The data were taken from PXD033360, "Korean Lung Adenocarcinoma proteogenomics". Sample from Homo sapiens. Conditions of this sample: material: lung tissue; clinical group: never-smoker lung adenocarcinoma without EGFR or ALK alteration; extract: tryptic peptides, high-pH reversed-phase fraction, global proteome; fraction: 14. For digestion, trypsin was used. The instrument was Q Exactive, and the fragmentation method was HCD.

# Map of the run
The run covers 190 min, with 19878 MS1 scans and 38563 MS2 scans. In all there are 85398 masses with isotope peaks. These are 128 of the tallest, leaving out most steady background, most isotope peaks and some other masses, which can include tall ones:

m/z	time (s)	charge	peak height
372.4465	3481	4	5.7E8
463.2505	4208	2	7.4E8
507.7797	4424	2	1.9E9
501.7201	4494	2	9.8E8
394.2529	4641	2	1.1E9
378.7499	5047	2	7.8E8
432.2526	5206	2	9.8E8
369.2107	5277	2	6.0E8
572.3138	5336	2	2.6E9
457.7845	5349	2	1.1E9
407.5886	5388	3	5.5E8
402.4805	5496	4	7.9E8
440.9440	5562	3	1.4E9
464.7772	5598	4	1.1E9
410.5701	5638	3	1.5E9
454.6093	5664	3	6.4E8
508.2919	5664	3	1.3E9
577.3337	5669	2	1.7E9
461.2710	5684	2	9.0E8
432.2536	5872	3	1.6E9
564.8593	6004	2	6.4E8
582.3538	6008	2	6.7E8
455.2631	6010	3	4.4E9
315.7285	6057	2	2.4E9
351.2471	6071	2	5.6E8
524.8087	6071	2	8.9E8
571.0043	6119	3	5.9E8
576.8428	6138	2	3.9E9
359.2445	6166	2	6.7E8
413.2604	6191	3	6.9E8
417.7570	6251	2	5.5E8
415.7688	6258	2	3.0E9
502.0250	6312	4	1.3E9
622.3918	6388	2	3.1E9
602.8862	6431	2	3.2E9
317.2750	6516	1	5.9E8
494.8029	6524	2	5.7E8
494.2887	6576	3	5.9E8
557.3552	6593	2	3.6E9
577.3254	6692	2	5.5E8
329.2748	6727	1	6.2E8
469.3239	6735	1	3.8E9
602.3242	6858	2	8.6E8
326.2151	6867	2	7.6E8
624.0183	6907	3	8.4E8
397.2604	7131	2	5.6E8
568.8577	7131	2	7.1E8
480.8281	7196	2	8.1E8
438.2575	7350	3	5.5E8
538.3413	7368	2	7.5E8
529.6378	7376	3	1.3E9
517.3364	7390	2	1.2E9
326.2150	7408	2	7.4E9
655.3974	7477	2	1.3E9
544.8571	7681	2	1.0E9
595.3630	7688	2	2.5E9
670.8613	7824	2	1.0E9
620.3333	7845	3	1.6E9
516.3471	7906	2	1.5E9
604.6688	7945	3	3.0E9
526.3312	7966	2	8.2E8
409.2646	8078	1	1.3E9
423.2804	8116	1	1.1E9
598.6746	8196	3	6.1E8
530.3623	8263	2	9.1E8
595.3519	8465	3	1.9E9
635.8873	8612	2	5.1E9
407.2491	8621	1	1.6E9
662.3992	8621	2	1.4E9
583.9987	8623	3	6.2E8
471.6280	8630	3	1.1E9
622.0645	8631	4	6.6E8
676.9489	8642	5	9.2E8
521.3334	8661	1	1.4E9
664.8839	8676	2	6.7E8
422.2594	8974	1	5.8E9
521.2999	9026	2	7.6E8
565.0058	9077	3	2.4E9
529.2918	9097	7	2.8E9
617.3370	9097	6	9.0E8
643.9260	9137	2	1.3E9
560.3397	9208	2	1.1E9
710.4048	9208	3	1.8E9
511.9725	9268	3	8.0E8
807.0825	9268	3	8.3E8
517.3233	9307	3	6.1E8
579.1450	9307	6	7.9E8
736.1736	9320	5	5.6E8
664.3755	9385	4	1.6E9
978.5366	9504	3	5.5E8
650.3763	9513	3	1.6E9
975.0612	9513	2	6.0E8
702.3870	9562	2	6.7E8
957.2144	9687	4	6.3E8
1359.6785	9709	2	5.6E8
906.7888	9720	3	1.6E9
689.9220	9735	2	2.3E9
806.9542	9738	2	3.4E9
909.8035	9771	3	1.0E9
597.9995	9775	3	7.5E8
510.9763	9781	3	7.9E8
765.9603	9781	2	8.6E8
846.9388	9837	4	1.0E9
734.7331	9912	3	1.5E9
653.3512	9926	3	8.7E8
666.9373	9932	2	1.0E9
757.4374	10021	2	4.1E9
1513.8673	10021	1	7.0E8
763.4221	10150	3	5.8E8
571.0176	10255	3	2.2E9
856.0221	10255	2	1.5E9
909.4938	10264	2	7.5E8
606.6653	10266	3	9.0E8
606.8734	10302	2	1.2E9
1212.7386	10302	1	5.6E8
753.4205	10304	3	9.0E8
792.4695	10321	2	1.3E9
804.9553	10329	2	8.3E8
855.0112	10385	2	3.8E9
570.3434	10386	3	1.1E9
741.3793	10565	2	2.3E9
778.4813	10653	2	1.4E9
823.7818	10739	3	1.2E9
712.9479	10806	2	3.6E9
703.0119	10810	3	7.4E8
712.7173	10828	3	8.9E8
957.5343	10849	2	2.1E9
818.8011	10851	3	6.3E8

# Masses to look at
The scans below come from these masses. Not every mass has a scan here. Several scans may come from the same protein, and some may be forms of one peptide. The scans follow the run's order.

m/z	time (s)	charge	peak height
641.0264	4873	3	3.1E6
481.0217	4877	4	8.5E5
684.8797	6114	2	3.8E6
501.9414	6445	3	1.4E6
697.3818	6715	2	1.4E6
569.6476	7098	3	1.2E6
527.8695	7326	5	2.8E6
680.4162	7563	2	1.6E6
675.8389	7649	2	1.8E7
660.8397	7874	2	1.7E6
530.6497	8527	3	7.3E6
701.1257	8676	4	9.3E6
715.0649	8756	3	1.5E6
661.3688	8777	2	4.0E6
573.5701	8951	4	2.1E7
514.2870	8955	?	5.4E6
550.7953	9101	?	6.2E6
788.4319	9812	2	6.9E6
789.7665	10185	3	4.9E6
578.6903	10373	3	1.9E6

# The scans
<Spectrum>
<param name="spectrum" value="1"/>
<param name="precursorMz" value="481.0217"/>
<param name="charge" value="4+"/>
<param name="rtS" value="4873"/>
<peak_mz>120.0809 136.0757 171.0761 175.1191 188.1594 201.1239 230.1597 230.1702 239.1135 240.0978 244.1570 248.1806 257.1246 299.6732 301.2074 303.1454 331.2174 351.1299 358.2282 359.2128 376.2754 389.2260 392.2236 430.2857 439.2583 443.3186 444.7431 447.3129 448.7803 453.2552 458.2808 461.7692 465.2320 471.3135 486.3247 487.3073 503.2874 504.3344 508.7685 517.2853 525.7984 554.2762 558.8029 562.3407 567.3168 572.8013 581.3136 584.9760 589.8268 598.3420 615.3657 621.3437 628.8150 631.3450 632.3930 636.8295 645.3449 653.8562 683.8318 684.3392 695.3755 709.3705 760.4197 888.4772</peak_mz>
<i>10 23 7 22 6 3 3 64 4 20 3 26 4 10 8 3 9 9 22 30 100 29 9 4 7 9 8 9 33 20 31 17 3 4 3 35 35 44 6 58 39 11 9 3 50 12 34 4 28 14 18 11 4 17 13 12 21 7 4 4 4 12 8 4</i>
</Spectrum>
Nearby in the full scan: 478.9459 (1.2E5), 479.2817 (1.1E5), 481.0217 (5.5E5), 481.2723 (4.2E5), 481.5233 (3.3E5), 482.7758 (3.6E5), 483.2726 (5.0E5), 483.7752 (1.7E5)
Possible sequences:
  [TMT6plex]-EVYRQQQQQQK[TMT6plex] (0.99)
From: Heterogeneous nuclear ribonucleoprotein D-like (HNRNPDL, O14979)
Fragment assignments: 376.2754 is y1+; 230.1702 is whole tag; 517.2853 is b6++; 504.3344 is y2+; 487.3073 is y2-NH3+; 581.3136 is b7++; 458.2808 is b2+; 359.2128 is b1+; 389.2260 is b4++; 136.0757 is immonium Y; 645.3449 is b8++; 453.2552 is b5++; 615.3657 is y3-NH3+; 632.3930 is y3+; 709.3705 is b9++; 572.8013 is b7-NH3++; 636.8295 is b8-NH3++; 621.3437 is b3+; 331.2174 is a1+; 444.7431 is b5-NH3++; 760.4197 is b4-NH3+; 508.7685 is b6-NH3++; 430.2857 is a2+; 257.1246 is internal-QQ; 888.4772 is b5-NH3+; 486.3247 is y2-H2O+; 244.1570 is y2-NH3++

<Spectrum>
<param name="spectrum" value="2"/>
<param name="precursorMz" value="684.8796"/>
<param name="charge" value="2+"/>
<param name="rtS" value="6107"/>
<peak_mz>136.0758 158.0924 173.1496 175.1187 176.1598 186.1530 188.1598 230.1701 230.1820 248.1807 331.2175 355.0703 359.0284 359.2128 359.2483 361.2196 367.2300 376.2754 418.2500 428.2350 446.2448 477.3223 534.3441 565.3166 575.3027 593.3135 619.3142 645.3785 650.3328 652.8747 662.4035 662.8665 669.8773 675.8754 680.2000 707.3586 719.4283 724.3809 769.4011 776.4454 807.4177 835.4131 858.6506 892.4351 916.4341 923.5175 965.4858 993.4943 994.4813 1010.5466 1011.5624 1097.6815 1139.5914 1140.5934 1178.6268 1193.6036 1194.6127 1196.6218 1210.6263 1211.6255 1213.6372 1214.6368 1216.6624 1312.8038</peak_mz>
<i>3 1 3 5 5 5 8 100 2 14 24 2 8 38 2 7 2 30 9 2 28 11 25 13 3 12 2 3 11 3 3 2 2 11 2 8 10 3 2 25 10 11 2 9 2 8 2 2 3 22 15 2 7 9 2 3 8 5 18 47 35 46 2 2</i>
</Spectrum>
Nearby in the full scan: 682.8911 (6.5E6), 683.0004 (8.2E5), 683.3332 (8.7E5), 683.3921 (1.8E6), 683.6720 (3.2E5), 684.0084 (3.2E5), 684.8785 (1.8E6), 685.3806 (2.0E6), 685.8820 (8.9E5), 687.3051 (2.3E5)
Possible sequences:
  [TMT6plex]-ESFGGQGTK[TMT6plex] (0.99)
From: WD repeat-containing protein 91 (WDR91, A4D1P6)
Fragment assignments: 230.1701 is whole tag; 359.2128 is b1+; 376.2754 is y1+; 446.2448 is b2+; 776.4454 is y6+; 534.3441 is y3+; 331.2175 is a1+; 1010.5466 is y8+; 565.3166 is a3+; 593.3135 is b3+; 477.3223 is y2+; 650.3328 is b4+; 675.8754 is precursor-H2O++; 835.4131 is b6+; 719.4283 is y5+; 807.4177 is a6+; 418.2500 is a2+; 892.4351 is b7+; 923.5175 is y7+; 707.3586 is b5+; 645.3785 is y4-NH3+; 662.4035 is y4+; 575.3027 is b3-H2O+; 359.2483 is y1-NH3+; 428.2350 is b2-H2O+

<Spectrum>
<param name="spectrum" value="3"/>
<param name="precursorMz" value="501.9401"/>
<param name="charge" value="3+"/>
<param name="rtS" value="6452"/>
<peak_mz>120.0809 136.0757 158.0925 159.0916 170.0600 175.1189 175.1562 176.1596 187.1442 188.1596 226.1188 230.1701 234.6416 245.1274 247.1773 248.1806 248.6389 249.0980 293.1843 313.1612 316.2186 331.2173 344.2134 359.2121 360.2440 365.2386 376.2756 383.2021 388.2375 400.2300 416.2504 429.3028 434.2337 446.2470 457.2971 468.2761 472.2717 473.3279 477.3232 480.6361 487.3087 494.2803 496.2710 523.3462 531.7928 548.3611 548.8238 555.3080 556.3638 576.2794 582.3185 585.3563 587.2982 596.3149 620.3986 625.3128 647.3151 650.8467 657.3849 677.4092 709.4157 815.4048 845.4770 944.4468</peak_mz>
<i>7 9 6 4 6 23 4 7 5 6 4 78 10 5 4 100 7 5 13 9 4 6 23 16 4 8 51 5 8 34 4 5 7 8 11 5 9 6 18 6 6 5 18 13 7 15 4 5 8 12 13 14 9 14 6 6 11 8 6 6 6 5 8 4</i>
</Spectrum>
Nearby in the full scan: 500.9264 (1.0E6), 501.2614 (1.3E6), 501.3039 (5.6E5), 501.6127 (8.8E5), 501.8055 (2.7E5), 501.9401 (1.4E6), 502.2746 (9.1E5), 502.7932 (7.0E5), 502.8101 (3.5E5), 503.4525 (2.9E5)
Possible sequences: no confident match

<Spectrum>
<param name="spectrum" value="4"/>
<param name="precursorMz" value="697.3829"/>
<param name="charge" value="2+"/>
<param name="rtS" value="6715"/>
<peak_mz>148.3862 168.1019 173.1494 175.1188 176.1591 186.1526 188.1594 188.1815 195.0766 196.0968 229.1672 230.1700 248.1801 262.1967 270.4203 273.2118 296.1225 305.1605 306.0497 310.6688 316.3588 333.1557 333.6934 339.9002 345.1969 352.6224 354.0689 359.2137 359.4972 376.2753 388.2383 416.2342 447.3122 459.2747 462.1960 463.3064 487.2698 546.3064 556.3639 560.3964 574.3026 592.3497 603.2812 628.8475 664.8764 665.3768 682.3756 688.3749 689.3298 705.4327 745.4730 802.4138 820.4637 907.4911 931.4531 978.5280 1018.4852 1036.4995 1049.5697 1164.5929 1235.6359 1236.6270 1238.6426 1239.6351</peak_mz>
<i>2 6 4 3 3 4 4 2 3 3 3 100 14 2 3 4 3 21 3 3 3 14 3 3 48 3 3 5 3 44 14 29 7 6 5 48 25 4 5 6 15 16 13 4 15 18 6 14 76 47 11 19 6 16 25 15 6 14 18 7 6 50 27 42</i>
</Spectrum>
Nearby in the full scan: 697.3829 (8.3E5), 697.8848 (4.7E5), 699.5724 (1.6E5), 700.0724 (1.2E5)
Possible sequences:
  [TMT6plex]-DAASDLESK[TMT6plex] (0.99)
From: Choline kinase alpha (CHKA, P35790)
Fragment assignments: 230.1700 is whole tag; 689.3298 is b5+; 345.1969 is b1+; 463.3064 is y2+; 705.4327 is y4+; 376.2753 is y1+; 416.2342 is b2+; 487.2698 is b3+; 931.4531 is b7+; 802.4138 is b6+; 1049.5697 is y8+; 592.3497 is y3+; 907.4911 is y6+; 574.3026 is b4+; 978.5280 is y7+; 688.3749 is precursor-H2O++; 388.2383 is a2+; 459.2747 is a3+; 1018.4852 is b8+; 820.4637 is y5+; 546.3064 is a4+

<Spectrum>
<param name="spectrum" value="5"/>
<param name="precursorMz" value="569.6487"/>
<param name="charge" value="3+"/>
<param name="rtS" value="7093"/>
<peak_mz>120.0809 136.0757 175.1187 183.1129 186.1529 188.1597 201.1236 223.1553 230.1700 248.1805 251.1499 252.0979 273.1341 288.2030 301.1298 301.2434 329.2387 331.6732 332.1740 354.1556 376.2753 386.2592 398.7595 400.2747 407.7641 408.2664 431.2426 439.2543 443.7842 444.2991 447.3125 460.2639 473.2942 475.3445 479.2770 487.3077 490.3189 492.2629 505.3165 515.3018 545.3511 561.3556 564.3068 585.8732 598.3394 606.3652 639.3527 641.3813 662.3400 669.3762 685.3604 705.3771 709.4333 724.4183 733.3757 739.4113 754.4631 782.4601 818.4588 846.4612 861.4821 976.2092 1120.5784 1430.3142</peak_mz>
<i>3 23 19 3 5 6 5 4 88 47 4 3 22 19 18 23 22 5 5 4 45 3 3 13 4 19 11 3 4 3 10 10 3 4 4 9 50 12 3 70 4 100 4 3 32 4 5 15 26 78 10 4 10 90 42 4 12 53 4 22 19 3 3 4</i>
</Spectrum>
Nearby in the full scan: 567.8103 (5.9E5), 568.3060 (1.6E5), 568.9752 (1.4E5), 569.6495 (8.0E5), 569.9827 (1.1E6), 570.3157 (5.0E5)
Possible sequences:
  [TMT6plex]-VADM[Oxidation]ALHYANK[TMT6plex] (0.99)
From: T-complex protein 1 subunit theta (CCT8, P50990)
Fragment assignments: 561.3556 is y3+; 724.4183 is y4+; 230.1700 is whole tag; 669.3762 is b5-CH4SO+; 515.3018 is b3+; 782.4601 is b6-CH4SO+; 490.3189 is y2+; 376.2753 is y1+; 733.3757 is b5+; 598.3394 is b4-CH4SO+; 662.3400 is b4+; 301.2434 is a1+; 136.0757 is immonium Y; 273.1341 is internal-HY-CO; 329.2387 is b1+; 846.4612 is b6+; 861.4821 is y5+; 301.1298 is internal-HY; 400.2747 is b2+; 492.2629 is b7++; 431.2426 is y5++; 487.3077 is a3+; 705.3771 is a5+; 479.2770 is y6-NH3++; 223.1553 is internal-LH-CO; 251.1499 is internal-LH; 818.4588 is a6+; 473.2942 is y2-NH3+

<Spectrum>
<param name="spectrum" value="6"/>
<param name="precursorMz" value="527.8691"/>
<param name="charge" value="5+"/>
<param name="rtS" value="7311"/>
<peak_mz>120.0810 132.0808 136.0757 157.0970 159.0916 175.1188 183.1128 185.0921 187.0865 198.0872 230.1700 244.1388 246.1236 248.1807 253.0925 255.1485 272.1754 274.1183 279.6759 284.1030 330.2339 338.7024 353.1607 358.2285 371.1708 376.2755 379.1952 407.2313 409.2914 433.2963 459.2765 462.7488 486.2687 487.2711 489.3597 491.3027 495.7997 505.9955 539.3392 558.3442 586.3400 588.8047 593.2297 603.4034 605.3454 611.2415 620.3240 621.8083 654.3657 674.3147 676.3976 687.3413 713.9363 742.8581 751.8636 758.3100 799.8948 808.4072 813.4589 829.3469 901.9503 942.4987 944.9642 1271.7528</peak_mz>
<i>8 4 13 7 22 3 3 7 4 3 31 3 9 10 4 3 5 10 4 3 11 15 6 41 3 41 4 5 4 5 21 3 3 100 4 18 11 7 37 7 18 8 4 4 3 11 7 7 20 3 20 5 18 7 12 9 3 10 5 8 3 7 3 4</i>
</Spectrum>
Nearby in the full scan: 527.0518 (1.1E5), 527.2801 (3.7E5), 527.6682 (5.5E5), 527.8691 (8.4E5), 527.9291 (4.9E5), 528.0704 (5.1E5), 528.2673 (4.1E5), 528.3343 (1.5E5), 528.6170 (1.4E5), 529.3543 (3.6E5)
Possible sequences:
  [TMT6plex]-QEVPSWLENM[Oxidation]AYEHHYK[TMT6plex] (0.90)
From: ATP-dependent RNA helicase DDX3X (DDX3X, O00571) (or a close relative)
Fragment assignments: 487.2711 is b2+; 358.2285 is b1+; 376.2755 is y1+; 539.3392 is y2+; 230.1700 is whole tag; 159.0916 is immonium W; 459.2765 is a2+; 676.3976 is y3+; 586.3400 is b3+; 338.7024 is y3++; 136.0757 is immonium Y; 330.2339 is a1+; 274.1183 is internal-SW; 246.1236 is internal-SW-CO; 588.8047 is y7++; 942.4987 is y5+; 558.3442 is a3+; 185.0921 is internal-PS; 157.0970 is internal-PS-CO; 353.1607 is internal-PSW-H2O; 813.4589 is y4+; 407.2313 is y4++; 371.1708 is internal-PSW; 462.7488 is y5-H2O++

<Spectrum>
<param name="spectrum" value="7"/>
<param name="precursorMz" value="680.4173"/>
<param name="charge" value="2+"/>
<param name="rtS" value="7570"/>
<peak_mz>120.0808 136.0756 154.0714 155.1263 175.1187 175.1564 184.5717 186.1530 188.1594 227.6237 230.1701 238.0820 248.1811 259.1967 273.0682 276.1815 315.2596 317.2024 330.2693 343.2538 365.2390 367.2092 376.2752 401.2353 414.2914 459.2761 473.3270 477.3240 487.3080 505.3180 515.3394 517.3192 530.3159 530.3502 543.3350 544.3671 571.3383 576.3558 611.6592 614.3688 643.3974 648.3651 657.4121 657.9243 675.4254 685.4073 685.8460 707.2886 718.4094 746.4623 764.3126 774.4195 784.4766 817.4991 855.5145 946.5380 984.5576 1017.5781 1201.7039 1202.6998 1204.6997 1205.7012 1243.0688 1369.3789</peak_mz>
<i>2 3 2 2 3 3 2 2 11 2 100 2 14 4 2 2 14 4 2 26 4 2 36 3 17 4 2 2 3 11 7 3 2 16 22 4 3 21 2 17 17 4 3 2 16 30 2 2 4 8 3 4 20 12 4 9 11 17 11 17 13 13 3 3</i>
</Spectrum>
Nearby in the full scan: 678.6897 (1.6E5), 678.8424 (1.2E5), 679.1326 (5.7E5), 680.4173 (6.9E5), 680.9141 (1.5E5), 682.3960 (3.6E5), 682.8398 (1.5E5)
Possible sequences:
  [TMT6plex]-LAEAAVAEK[TMT6plex] (0.99)
From: Integrator complex subunit 1 (INTS1, Q8N201)
Fragment assignments: 230.1701 is whole tag; 376.2752 is y1+; 685.4073 is b5+; 343.2538 is b1+; 543.3350 is b3+; 576.3558 is y3+; 784.4766 is b6+; 414.2914 is b2+; 614.3688 is b4+; 1017.5781 is y8+; 675.4254 is y4+; 315.2596 is a1+; 817.4991 is y6+; 984.5576 is b8+; 505.3180 is y2+; 946.5380 is y7+; 746.4623 is y5+; 515.3394 is a3+; 855.5145 is b7+; 657.4121 is y4-H2O+; 487.3080 is y2-H2O+

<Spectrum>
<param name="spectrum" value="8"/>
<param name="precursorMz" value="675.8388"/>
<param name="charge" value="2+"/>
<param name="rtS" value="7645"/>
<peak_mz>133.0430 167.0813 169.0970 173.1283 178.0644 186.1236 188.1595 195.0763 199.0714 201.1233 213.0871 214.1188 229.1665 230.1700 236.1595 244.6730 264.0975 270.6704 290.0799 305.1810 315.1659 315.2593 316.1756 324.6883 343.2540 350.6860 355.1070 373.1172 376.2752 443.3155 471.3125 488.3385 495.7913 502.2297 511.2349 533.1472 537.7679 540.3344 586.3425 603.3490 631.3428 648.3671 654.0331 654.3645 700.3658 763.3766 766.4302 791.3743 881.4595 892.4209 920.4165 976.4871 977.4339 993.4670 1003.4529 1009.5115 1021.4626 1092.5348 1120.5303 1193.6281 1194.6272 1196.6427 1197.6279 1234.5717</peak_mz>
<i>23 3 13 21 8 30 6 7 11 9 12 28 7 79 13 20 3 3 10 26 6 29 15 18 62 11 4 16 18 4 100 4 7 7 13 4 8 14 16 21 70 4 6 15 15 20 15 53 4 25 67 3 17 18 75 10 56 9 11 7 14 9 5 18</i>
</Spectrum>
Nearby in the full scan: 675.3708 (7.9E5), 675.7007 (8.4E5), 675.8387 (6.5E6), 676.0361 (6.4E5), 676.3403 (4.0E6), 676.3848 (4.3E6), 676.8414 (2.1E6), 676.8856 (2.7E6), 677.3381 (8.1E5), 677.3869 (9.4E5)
Possible sequences: no confident match
Seems to contain ions of: [TMT6plex]-IQDNFEK[TMT6plex], charge 2, m/z 676.39; its peaks: 376.2752 is y1+; 471.3125 is b2+; 586.3425 is b3+; 766.4302 is y4+; 881.4595 is y5+; 976.4871 is b6+; 1009.5115 is y6+

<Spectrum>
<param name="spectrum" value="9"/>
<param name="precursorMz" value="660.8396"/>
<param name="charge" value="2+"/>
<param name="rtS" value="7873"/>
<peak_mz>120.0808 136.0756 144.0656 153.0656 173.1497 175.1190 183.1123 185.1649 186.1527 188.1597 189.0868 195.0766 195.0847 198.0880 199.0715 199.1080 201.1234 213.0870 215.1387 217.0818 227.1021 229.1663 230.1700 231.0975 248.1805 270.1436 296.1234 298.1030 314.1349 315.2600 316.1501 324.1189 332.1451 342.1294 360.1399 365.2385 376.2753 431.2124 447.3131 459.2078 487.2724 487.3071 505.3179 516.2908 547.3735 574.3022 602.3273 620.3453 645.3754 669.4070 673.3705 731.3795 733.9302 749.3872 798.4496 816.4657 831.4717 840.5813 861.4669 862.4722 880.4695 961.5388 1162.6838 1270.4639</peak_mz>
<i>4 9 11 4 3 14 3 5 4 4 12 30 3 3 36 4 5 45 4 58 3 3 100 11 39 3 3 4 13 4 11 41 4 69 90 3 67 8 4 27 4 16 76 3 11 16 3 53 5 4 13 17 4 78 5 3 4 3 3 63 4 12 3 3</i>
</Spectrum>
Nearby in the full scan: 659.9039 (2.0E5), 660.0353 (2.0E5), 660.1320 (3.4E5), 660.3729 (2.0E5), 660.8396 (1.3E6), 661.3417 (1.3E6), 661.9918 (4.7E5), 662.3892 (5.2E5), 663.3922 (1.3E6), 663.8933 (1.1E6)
Possible sequences:
  [Acetyl]-TSEVIEDEK[TMT6plex] (0.99)
From: N-terminal Xaa-Pro-Lys N-methyltransferase 1 (NTMT1, Q9BV86)
Fragment assignments: 230.1700 is whole tag; 360.1399 is b3+; 749.3872 is y4+; 505.3179 is y2+; 342.1294 is b3-H2O+; 376.2753 is y1+; 862.4722 is y5+; 217.0818 is internal-SE; 620.3453 is y3+; 213.0870 is b2-H2O+; 199.0715 is internal-SE-H2O; 459.2078 is b4+; 731.3795 is y4-H2O+; 487.3071 is y2-H2O+; 961.5388 is y6+; 189.0868 is internal-SE-CO; 316.1501 is internal-SEV; 144.0656 is b1+; 231.0975 is b2+; 431.2124 is a4+; 332.1451 is a3+

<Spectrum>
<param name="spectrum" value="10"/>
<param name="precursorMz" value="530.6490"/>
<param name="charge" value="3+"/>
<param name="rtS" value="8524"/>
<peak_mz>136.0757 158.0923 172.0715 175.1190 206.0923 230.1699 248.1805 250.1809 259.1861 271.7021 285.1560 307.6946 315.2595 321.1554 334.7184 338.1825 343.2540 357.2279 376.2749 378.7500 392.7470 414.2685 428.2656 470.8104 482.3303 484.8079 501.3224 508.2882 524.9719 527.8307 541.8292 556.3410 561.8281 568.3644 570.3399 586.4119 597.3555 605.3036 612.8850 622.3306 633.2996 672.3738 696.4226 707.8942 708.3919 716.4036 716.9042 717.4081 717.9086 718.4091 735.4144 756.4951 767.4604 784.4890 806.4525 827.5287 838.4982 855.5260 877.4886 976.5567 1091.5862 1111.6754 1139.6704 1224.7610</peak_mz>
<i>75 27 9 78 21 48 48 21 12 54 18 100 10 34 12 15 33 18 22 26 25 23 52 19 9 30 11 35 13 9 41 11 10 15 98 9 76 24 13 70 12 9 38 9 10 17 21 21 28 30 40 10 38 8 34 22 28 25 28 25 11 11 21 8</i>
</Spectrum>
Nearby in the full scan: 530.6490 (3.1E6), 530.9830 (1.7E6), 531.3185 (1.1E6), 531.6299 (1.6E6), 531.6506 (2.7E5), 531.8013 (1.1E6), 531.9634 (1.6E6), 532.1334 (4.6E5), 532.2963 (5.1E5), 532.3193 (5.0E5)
Possible sequences:
  [TMT6plex]-LRDVAALNGLYR (0.99)
From: ER membrane protein complex subunit 10 (EMC10, Q5UCC4)
Fragment assignments: 307.6946 is b3++; 570.3399 is b9++; 175.1190 is y1+; 597.3555 is b3-NH3+; 136.0757 is immonium Y; 622.3306 is y5+; 428.2656 is b6++; 230.1699 is whole tag; 541.8292 is b8++; 735.4144 is y6+; 767.4604 is b5-NH3+; 696.4226 is b4-NH3+; 508.2882 is y4+; 321.1554 is y2-NH3+; 806.4525 is y7+; 343.2540 is b1+; 484.8079 is b7++; 838.4982 is b6-NH3+; 877.4886 is y8+; 158.0923 is y1-NH3+; 976.5567 is y9+; 392.7470 is b5++; 855.5260 is b6+; 605.3036 is y5-NH3+; 827.5287 is a6+; 1139.6704 is b9+; 250.1809 is b2++; 357.2279 is b4++; 285.1560 is internal-LNG; 338.1825 is y2+; 524.9719 is precursor-NH3+++; 1091.5862 is y10+; 1111.6754 is a9+; 561.8281 is b9-NH3++; 756.4951 is a5+; 315.2595 is a1+; 172.0715 is internal-NG; 482.3303 is b2-NH3+; 784.4890 is b5+

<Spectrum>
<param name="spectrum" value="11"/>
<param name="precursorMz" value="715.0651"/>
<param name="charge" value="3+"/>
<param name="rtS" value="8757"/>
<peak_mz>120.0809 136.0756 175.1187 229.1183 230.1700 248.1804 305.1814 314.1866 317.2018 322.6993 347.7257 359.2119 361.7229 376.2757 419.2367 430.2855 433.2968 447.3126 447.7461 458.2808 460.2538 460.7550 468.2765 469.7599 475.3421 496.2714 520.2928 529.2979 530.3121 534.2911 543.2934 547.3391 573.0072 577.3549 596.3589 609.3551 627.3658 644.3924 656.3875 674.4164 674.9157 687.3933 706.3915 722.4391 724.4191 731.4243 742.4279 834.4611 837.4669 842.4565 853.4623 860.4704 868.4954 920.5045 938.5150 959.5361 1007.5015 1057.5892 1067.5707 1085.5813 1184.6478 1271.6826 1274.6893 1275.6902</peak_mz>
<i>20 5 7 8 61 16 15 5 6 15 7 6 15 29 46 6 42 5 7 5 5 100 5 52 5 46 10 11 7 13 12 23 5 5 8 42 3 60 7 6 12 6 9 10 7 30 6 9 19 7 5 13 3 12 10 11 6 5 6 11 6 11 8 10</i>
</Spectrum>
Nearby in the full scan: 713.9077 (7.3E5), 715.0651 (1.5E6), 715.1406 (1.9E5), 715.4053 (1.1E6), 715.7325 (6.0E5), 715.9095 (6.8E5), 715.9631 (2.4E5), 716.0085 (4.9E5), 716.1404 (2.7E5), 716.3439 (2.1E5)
Possible sequences:
  [TMT6plex]-EHIIDTFVVESPNGK[TMT6plex] (0.99)
From: Glycylpeptide N-tetradecanoyltransferase 2 (NMT2, O60551)
Fragment assignments: 460.7550 is b6-H2O++; 230.1700 is whole tag; 644.3924 is y4+; 469.7599 is b6++; 496.2714 is b2+; 419.2367 is b5++; 609.3551 is b3+; 433.2968 is y2+; 731.4243 is y5+; 376.2757 is y1+; 547.3391 is y3+; 120.0809 is immonium F; 837.4669 is b5+; 322.6993 is y4++; 361.7229 is b4++; 305.1814 is b3++; 534.2911 is b7-H2O++; 860.4704 is y6+; 920.5045 is b6-H2O+; 543.2934 is b7++; 959.5361 is y7+; 1085.5813 is b7+; 938.5150 is b6+; 722.4391 is b4+; 229.1183 is internal-ID; 842.4565 is y6-H2O+; 530.3121 is y3-NH3+; 359.2119 is b1+; 1184.6478 is b8+; 1067.5707 is b7-H2O+; 1057.5892 is a7+; 314.1866 is y4-NH3++; 468.2765 is a2+; 627.3658 is y4-NH3+
Probable second peptide in the scan: [TMT6plex]-SLFEQYGK[TMT6plex], charge 2, m/z 715.41; its peaks: 430.2855 is b2+; 577.3549 is b3+; 596.3589 is y3+; 706.3915 is b4+; 724.4191 is y4+; 853.4623 is y5+

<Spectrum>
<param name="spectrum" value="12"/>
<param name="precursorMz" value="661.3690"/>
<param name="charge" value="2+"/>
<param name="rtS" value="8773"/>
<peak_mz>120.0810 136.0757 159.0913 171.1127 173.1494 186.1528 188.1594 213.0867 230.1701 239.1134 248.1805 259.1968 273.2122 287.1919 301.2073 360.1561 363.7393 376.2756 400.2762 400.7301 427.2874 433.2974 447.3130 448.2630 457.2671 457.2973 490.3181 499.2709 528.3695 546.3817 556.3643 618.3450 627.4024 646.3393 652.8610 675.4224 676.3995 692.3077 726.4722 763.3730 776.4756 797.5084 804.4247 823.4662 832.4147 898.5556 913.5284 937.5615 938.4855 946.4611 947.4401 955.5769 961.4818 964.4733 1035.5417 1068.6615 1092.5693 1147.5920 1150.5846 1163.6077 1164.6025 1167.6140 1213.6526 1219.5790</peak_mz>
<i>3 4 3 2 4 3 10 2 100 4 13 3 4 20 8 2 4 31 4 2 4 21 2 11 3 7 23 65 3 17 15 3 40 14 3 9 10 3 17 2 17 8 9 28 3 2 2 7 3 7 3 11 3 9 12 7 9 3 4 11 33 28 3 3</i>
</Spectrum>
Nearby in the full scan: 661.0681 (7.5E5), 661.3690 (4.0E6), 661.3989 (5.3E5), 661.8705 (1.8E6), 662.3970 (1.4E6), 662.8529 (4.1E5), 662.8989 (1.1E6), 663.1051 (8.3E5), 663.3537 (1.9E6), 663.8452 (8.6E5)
Possible sequences:
  [TMT6plex]-GPDFWNK[TMT6plex] (0.99)
From: Ufm1-specific protease 2 (UFSP2, Q9NUQ7)
Fragment assignments: 230.1701 is whole tag; 499.2709 is b3+; 376.2756 is y1+; 823.4662 is y4+; 490.3181 is y2+; 287.1919 is b1+; 646.3393 is b4+; 1035.5417 is y6+; 676.3995 is y3+; 804.4247 is a5+; 946.4611 is b6+; 618.3450 is a4+; 259.1968 is a1+; 120.0810 is immonium F; 938.4855 is y5+; 159.0913 is immonium W; 832.4147 is b5+; 652.8610 is precursor-NH3++; 360.1561 is internal-PDF
Probable second peptide in the scan: [TMT6plex]-AVGVAVATGLHTELGK[TMT6plex], charge 3, m/z 661.07; its peaks: 400.2762 is b2+; 433.2974 is y2+; 457.2973 is b3+; 546.3817 is y3+; 556.3643 is b4+; 627.4024 is b5+; 675.4224 is y4+; 726.4722 is b6+; 776.4756 is y5+; 797.5084 is b7+; 898.5556 is b8+; 913.5284 is y6+; 955.5769 is b9+; 1068.6615 is b10+

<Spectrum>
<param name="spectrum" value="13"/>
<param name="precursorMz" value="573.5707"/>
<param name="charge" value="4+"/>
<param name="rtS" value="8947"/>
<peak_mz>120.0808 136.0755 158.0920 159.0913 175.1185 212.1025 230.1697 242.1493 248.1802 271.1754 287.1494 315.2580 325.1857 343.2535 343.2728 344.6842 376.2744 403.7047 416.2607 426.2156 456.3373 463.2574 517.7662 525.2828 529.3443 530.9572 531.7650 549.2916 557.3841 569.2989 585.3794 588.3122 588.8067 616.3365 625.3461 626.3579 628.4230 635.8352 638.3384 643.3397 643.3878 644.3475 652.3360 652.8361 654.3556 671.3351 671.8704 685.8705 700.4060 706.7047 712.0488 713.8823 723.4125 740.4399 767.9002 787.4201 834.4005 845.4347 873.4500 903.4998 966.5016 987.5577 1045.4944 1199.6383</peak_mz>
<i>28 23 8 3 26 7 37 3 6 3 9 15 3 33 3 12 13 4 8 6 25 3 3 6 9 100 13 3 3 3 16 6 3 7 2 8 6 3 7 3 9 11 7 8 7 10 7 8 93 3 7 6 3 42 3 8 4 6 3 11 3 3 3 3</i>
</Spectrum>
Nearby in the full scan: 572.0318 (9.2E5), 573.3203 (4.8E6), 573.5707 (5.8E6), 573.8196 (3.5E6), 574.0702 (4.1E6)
Possible sequences:
  [TMT6plex]-LLEDFRNNRYPNLQLR selected as M+1 (0.99)
From: Pumilio homolog 1 (PUM1, Q14671)
Fragment assignments: 530.9572 is y12+++; 700.4060 is b4+; 740.4399 is y6+; 230.1697 is whole tag; 343.2535 is b1+; 120.0808 is immonium F; 175.1185 is y1+; 456.3373 is b2+; 136.0755 is immonium Y; 585.3794 is b3+; 315.2580 is a1+; 903.4998 is y7+; 644.3475 is y10++; 643.3878 is y5+; 529.3443 is y4+; 685.8705 is b9-NH3++; 626.3579 is y5-NH3+; 416.2607 is y3+; 158.0920 is y1-NH3+; 787.4201 is y12-NH3++; 616.3365 is b8++; 212.1025 is internal-PN; 713.8823 is y11-NH3++; 723.4125 is y6-NH3+; 569.2989 is y13+++; 271.1754 is y2-NH3+; 635.8352 is y10-NH3++; 557.3841 is a3+; 463.2574 is b9+++; 242.1493 is internal-LQ; 325.1857 is internal-PNL

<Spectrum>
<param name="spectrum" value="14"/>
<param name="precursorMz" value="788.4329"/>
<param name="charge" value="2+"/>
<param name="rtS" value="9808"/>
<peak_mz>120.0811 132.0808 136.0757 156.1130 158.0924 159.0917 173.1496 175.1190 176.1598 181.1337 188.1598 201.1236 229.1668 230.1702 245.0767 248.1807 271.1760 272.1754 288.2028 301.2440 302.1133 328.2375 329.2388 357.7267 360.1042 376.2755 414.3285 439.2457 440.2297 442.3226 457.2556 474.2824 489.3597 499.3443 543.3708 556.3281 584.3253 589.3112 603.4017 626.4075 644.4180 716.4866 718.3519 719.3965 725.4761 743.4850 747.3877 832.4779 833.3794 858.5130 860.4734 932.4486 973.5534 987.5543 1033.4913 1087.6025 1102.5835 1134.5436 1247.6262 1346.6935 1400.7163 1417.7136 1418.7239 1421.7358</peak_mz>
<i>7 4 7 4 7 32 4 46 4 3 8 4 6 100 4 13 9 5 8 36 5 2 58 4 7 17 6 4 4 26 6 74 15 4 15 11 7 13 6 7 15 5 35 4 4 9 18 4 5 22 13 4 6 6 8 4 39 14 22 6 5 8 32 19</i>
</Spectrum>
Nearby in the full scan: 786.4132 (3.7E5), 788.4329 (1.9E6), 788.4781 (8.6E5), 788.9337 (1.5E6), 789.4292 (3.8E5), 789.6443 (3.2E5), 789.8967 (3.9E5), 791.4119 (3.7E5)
Possible sequences:
  [TMT6plex]-VITTVDEDWLR (0.99)
From: AP-4 complex accessory subunit RUSC1 (RUSC1, Q9BVN2)
Fragment assignments: 230.1702 is whole tag; 474.2824 is y3+; 329.2388 is b1+; 175.1190 is y1+; 1102.5835 is b8+; 301.2440 is a1+; 718.3519 is y5+; 159.0917 is immonium W; 442.3226 is b2+; 858.5130 is b6+; 1247.6262 is y10+; 543.3708 is b3+; 644.4180 is b4+; 1134.5436 is y9+; 589.3112 is y4+; 271.1760 is y2-NH3+; 743.4850 is b5+; 288.2028 is y2+; 1033.4913 is y8+; 158.0924 is y1-NH3+; 360.1042 is internal-DED; 626.4075 is b4-H2O+; 414.3285 is a2+; 457.2556 is y3-NH3+; 987.5543 is b7+; 833.3794 is y6+; 302.1133 is internal-DW; 932.4486 is y7+; 725.4761 is b5-H2O+; 245.0767 is internal-DE; 201.1236 is internal-TV

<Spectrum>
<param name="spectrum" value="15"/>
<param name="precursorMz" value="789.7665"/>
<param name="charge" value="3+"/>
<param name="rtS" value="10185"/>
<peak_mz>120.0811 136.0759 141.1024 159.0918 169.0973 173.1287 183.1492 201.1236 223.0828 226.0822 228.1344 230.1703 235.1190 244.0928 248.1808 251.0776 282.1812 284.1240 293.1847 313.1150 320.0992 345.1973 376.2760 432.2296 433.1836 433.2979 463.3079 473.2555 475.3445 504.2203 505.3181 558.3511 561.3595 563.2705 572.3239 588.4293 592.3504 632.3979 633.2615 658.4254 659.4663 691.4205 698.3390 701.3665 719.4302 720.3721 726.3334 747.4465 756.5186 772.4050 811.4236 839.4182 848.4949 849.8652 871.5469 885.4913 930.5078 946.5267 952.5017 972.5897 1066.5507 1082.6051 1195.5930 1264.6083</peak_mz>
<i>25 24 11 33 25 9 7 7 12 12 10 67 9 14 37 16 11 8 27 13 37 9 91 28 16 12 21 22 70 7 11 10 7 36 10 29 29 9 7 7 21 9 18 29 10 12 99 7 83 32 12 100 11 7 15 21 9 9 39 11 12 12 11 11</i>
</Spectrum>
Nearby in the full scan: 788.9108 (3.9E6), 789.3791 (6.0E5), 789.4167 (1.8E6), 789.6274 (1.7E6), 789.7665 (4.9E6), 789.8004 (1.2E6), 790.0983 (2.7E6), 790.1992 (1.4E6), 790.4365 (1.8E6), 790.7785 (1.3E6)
Possible sequences:
  [TMT6plex]-SDMYILNESLTDPAIVK[TMT6plex] (0.99)
From: Exosome complex component 10 (EXOSC10, Q01780)
Fragment assignments: 839.4182 is b5+; 726.3334 is b4+; 376.2760 is y1+; 756.5186 is y5+; 475.3445 is y2+; 230.1703 is whole tag; 952.5017 is b6+; 563.2705 is b3+; 588.4293 is y3+; 432.2296 is b2+; 169.0973 is internal-PA; 136.0759 is immonium Y; 659.4663 is y4+; 698.3390 is a4+; 871.5469 is y6+; 244.0928 is internal-NE; 226.0822 is internal-NE-H2O; 1066.5507 is b7+; 811.4236 is a5+; 1264.6083 is b9-H2O+; 972.5897 is y7+; 1195.5930 is b8+; 141.1024 is internal-PA-CO; 282.1812 is internal-PAI; 228.1344 is internal-LN; 173.1287 is internal-SL-CO; 284.1240 is internal-DPA; 201.1236 is internal-SL

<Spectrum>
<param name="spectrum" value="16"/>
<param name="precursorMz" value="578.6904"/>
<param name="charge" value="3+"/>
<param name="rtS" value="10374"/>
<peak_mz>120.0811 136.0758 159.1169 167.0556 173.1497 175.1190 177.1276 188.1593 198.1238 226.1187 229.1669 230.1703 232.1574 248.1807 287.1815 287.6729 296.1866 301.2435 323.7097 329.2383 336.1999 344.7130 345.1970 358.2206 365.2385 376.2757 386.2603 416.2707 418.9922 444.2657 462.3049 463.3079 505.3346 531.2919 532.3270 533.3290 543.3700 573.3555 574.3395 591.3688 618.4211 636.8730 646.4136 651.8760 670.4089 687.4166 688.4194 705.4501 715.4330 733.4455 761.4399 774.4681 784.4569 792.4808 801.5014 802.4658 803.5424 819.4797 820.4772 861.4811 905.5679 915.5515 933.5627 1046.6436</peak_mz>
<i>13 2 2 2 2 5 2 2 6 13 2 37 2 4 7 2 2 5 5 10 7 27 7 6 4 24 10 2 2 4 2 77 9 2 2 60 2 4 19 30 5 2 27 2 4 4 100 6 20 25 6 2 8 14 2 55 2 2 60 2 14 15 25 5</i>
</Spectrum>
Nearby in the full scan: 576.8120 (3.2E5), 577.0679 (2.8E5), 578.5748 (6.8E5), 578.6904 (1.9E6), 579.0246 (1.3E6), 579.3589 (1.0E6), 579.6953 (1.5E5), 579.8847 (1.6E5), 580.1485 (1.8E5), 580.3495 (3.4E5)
Possible sequences:
  [TMT6plex]-VGFLSSLLPQSK[TMT6plex] (0.99)
From: WD repeat-containing protein 91 (WDR91, A4D1P6)
Fragment assignments: 688.4194 is y4+; 463.3079 is y2+; 820.4772 is b6+; 533.3290 is b3+; 802.4658 is b6-H2O+; 230.1703 is whole tag; 591.3688 is y3+; 646.4136 is b4+; 344.7130 is y4++; 933.5627 is b7+; 733.4455 is b5+; 376.2757 is y1+; 715.4330 is b5-H2O+; 574.3395 is y3-NH3+; 915.5515 is b7-H2O+; 792.4808 is a6+; 905.5679 is a7+; 120.0811 is immonium F; 226.1187 is internal-PQ; 386.2603 is b2+; 329.2383 is b1+; 505.3346 is a3+; 336.1999 is y4-NH3++; 287.1815 is y3-H2O++; 198.1238 is internal-PQ-CO; 705.4501 is a5+; 1046.6436 is b8+; 301.2435 is a1+; 618.4211 is a4+; 573.3555 is y3-H2O+; 670.4089 is y4-H2O+; 296.1866 is y3++; 287.6729 is y3-NH3++; 232.1574 is y2++; 801.5014 is y5+

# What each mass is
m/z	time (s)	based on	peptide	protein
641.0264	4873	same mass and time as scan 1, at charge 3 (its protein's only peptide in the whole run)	[TMT6plex]-EVYRQQQQQQK[TMT6plex]	HNRNPDL (rests on one peptide)
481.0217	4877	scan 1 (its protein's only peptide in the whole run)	[TMT6plex]-EVYRQQQQQQK[TMT6plex]	HNRNPDL (rests on one peptide)
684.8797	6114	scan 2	[TMT6plex]-ESFGGQGTK[TMT6plex]	WDR91
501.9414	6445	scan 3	unknown	-
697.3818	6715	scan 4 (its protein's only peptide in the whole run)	[TMT6plex]-DAASDLESK[TMT6plex]	CHKA (rests on one peptide)
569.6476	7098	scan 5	[TMT6plex]-VADM[Oxidation]ALHYANK[TMT6plex]	CCT8
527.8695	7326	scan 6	[TMT6plex]-QEVPSWLENM[Oxidation]AYEHHYK[TMT6plex]	DDX3X (or a close relative)
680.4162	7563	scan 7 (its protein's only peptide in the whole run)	[TMT6plex]-LAEAAVAEK[TMT6plex]	INTS1 (rests on one peptide)
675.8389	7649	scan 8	unknown	-
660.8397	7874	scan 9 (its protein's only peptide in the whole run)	[Acetyl]-TSEVIEDEK[TMT6plex]	NTMT1 (rests on one peptide)
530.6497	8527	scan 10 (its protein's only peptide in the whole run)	[TMT6plex]-LRDVAALNGLYR	EMC10 (rests on one peptide)
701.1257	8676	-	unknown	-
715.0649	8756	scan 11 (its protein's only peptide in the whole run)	[TMT6plex]-EHIIDTFVVESPNGK[TMT6plex]	NMT2 (rests on one peptide)
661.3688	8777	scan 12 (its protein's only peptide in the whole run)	[TMT6plex]-GPDFWNK[TMT6plex]	UFSP2 (rests on one peptide)
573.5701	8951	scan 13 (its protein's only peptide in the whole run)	[TMT6plex]-LLEDFRNNRYPNLQLR selected as M+1	PUM1 (rests on one peptide)
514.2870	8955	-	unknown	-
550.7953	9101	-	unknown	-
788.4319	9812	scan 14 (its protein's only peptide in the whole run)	[TMT6plex]-VITTVDEDWLR	RUSC1 (rests on one peptide)
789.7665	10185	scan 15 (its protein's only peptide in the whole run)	[TMT6plex]-SDMYILNESLTDPAIVK[TMT6plex]	EXOSC10 (rests on one peptide)
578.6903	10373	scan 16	[TMT6plex]-VGFLSSLLPQSK[TMT6plex]	WDR91

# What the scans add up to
- Scans 2 and 16: 2 peptides of WD repeat-containing protein 91 (WDR91, A4D1P6). These scans cover residues 259-270 and 292-300 of its 747 residues.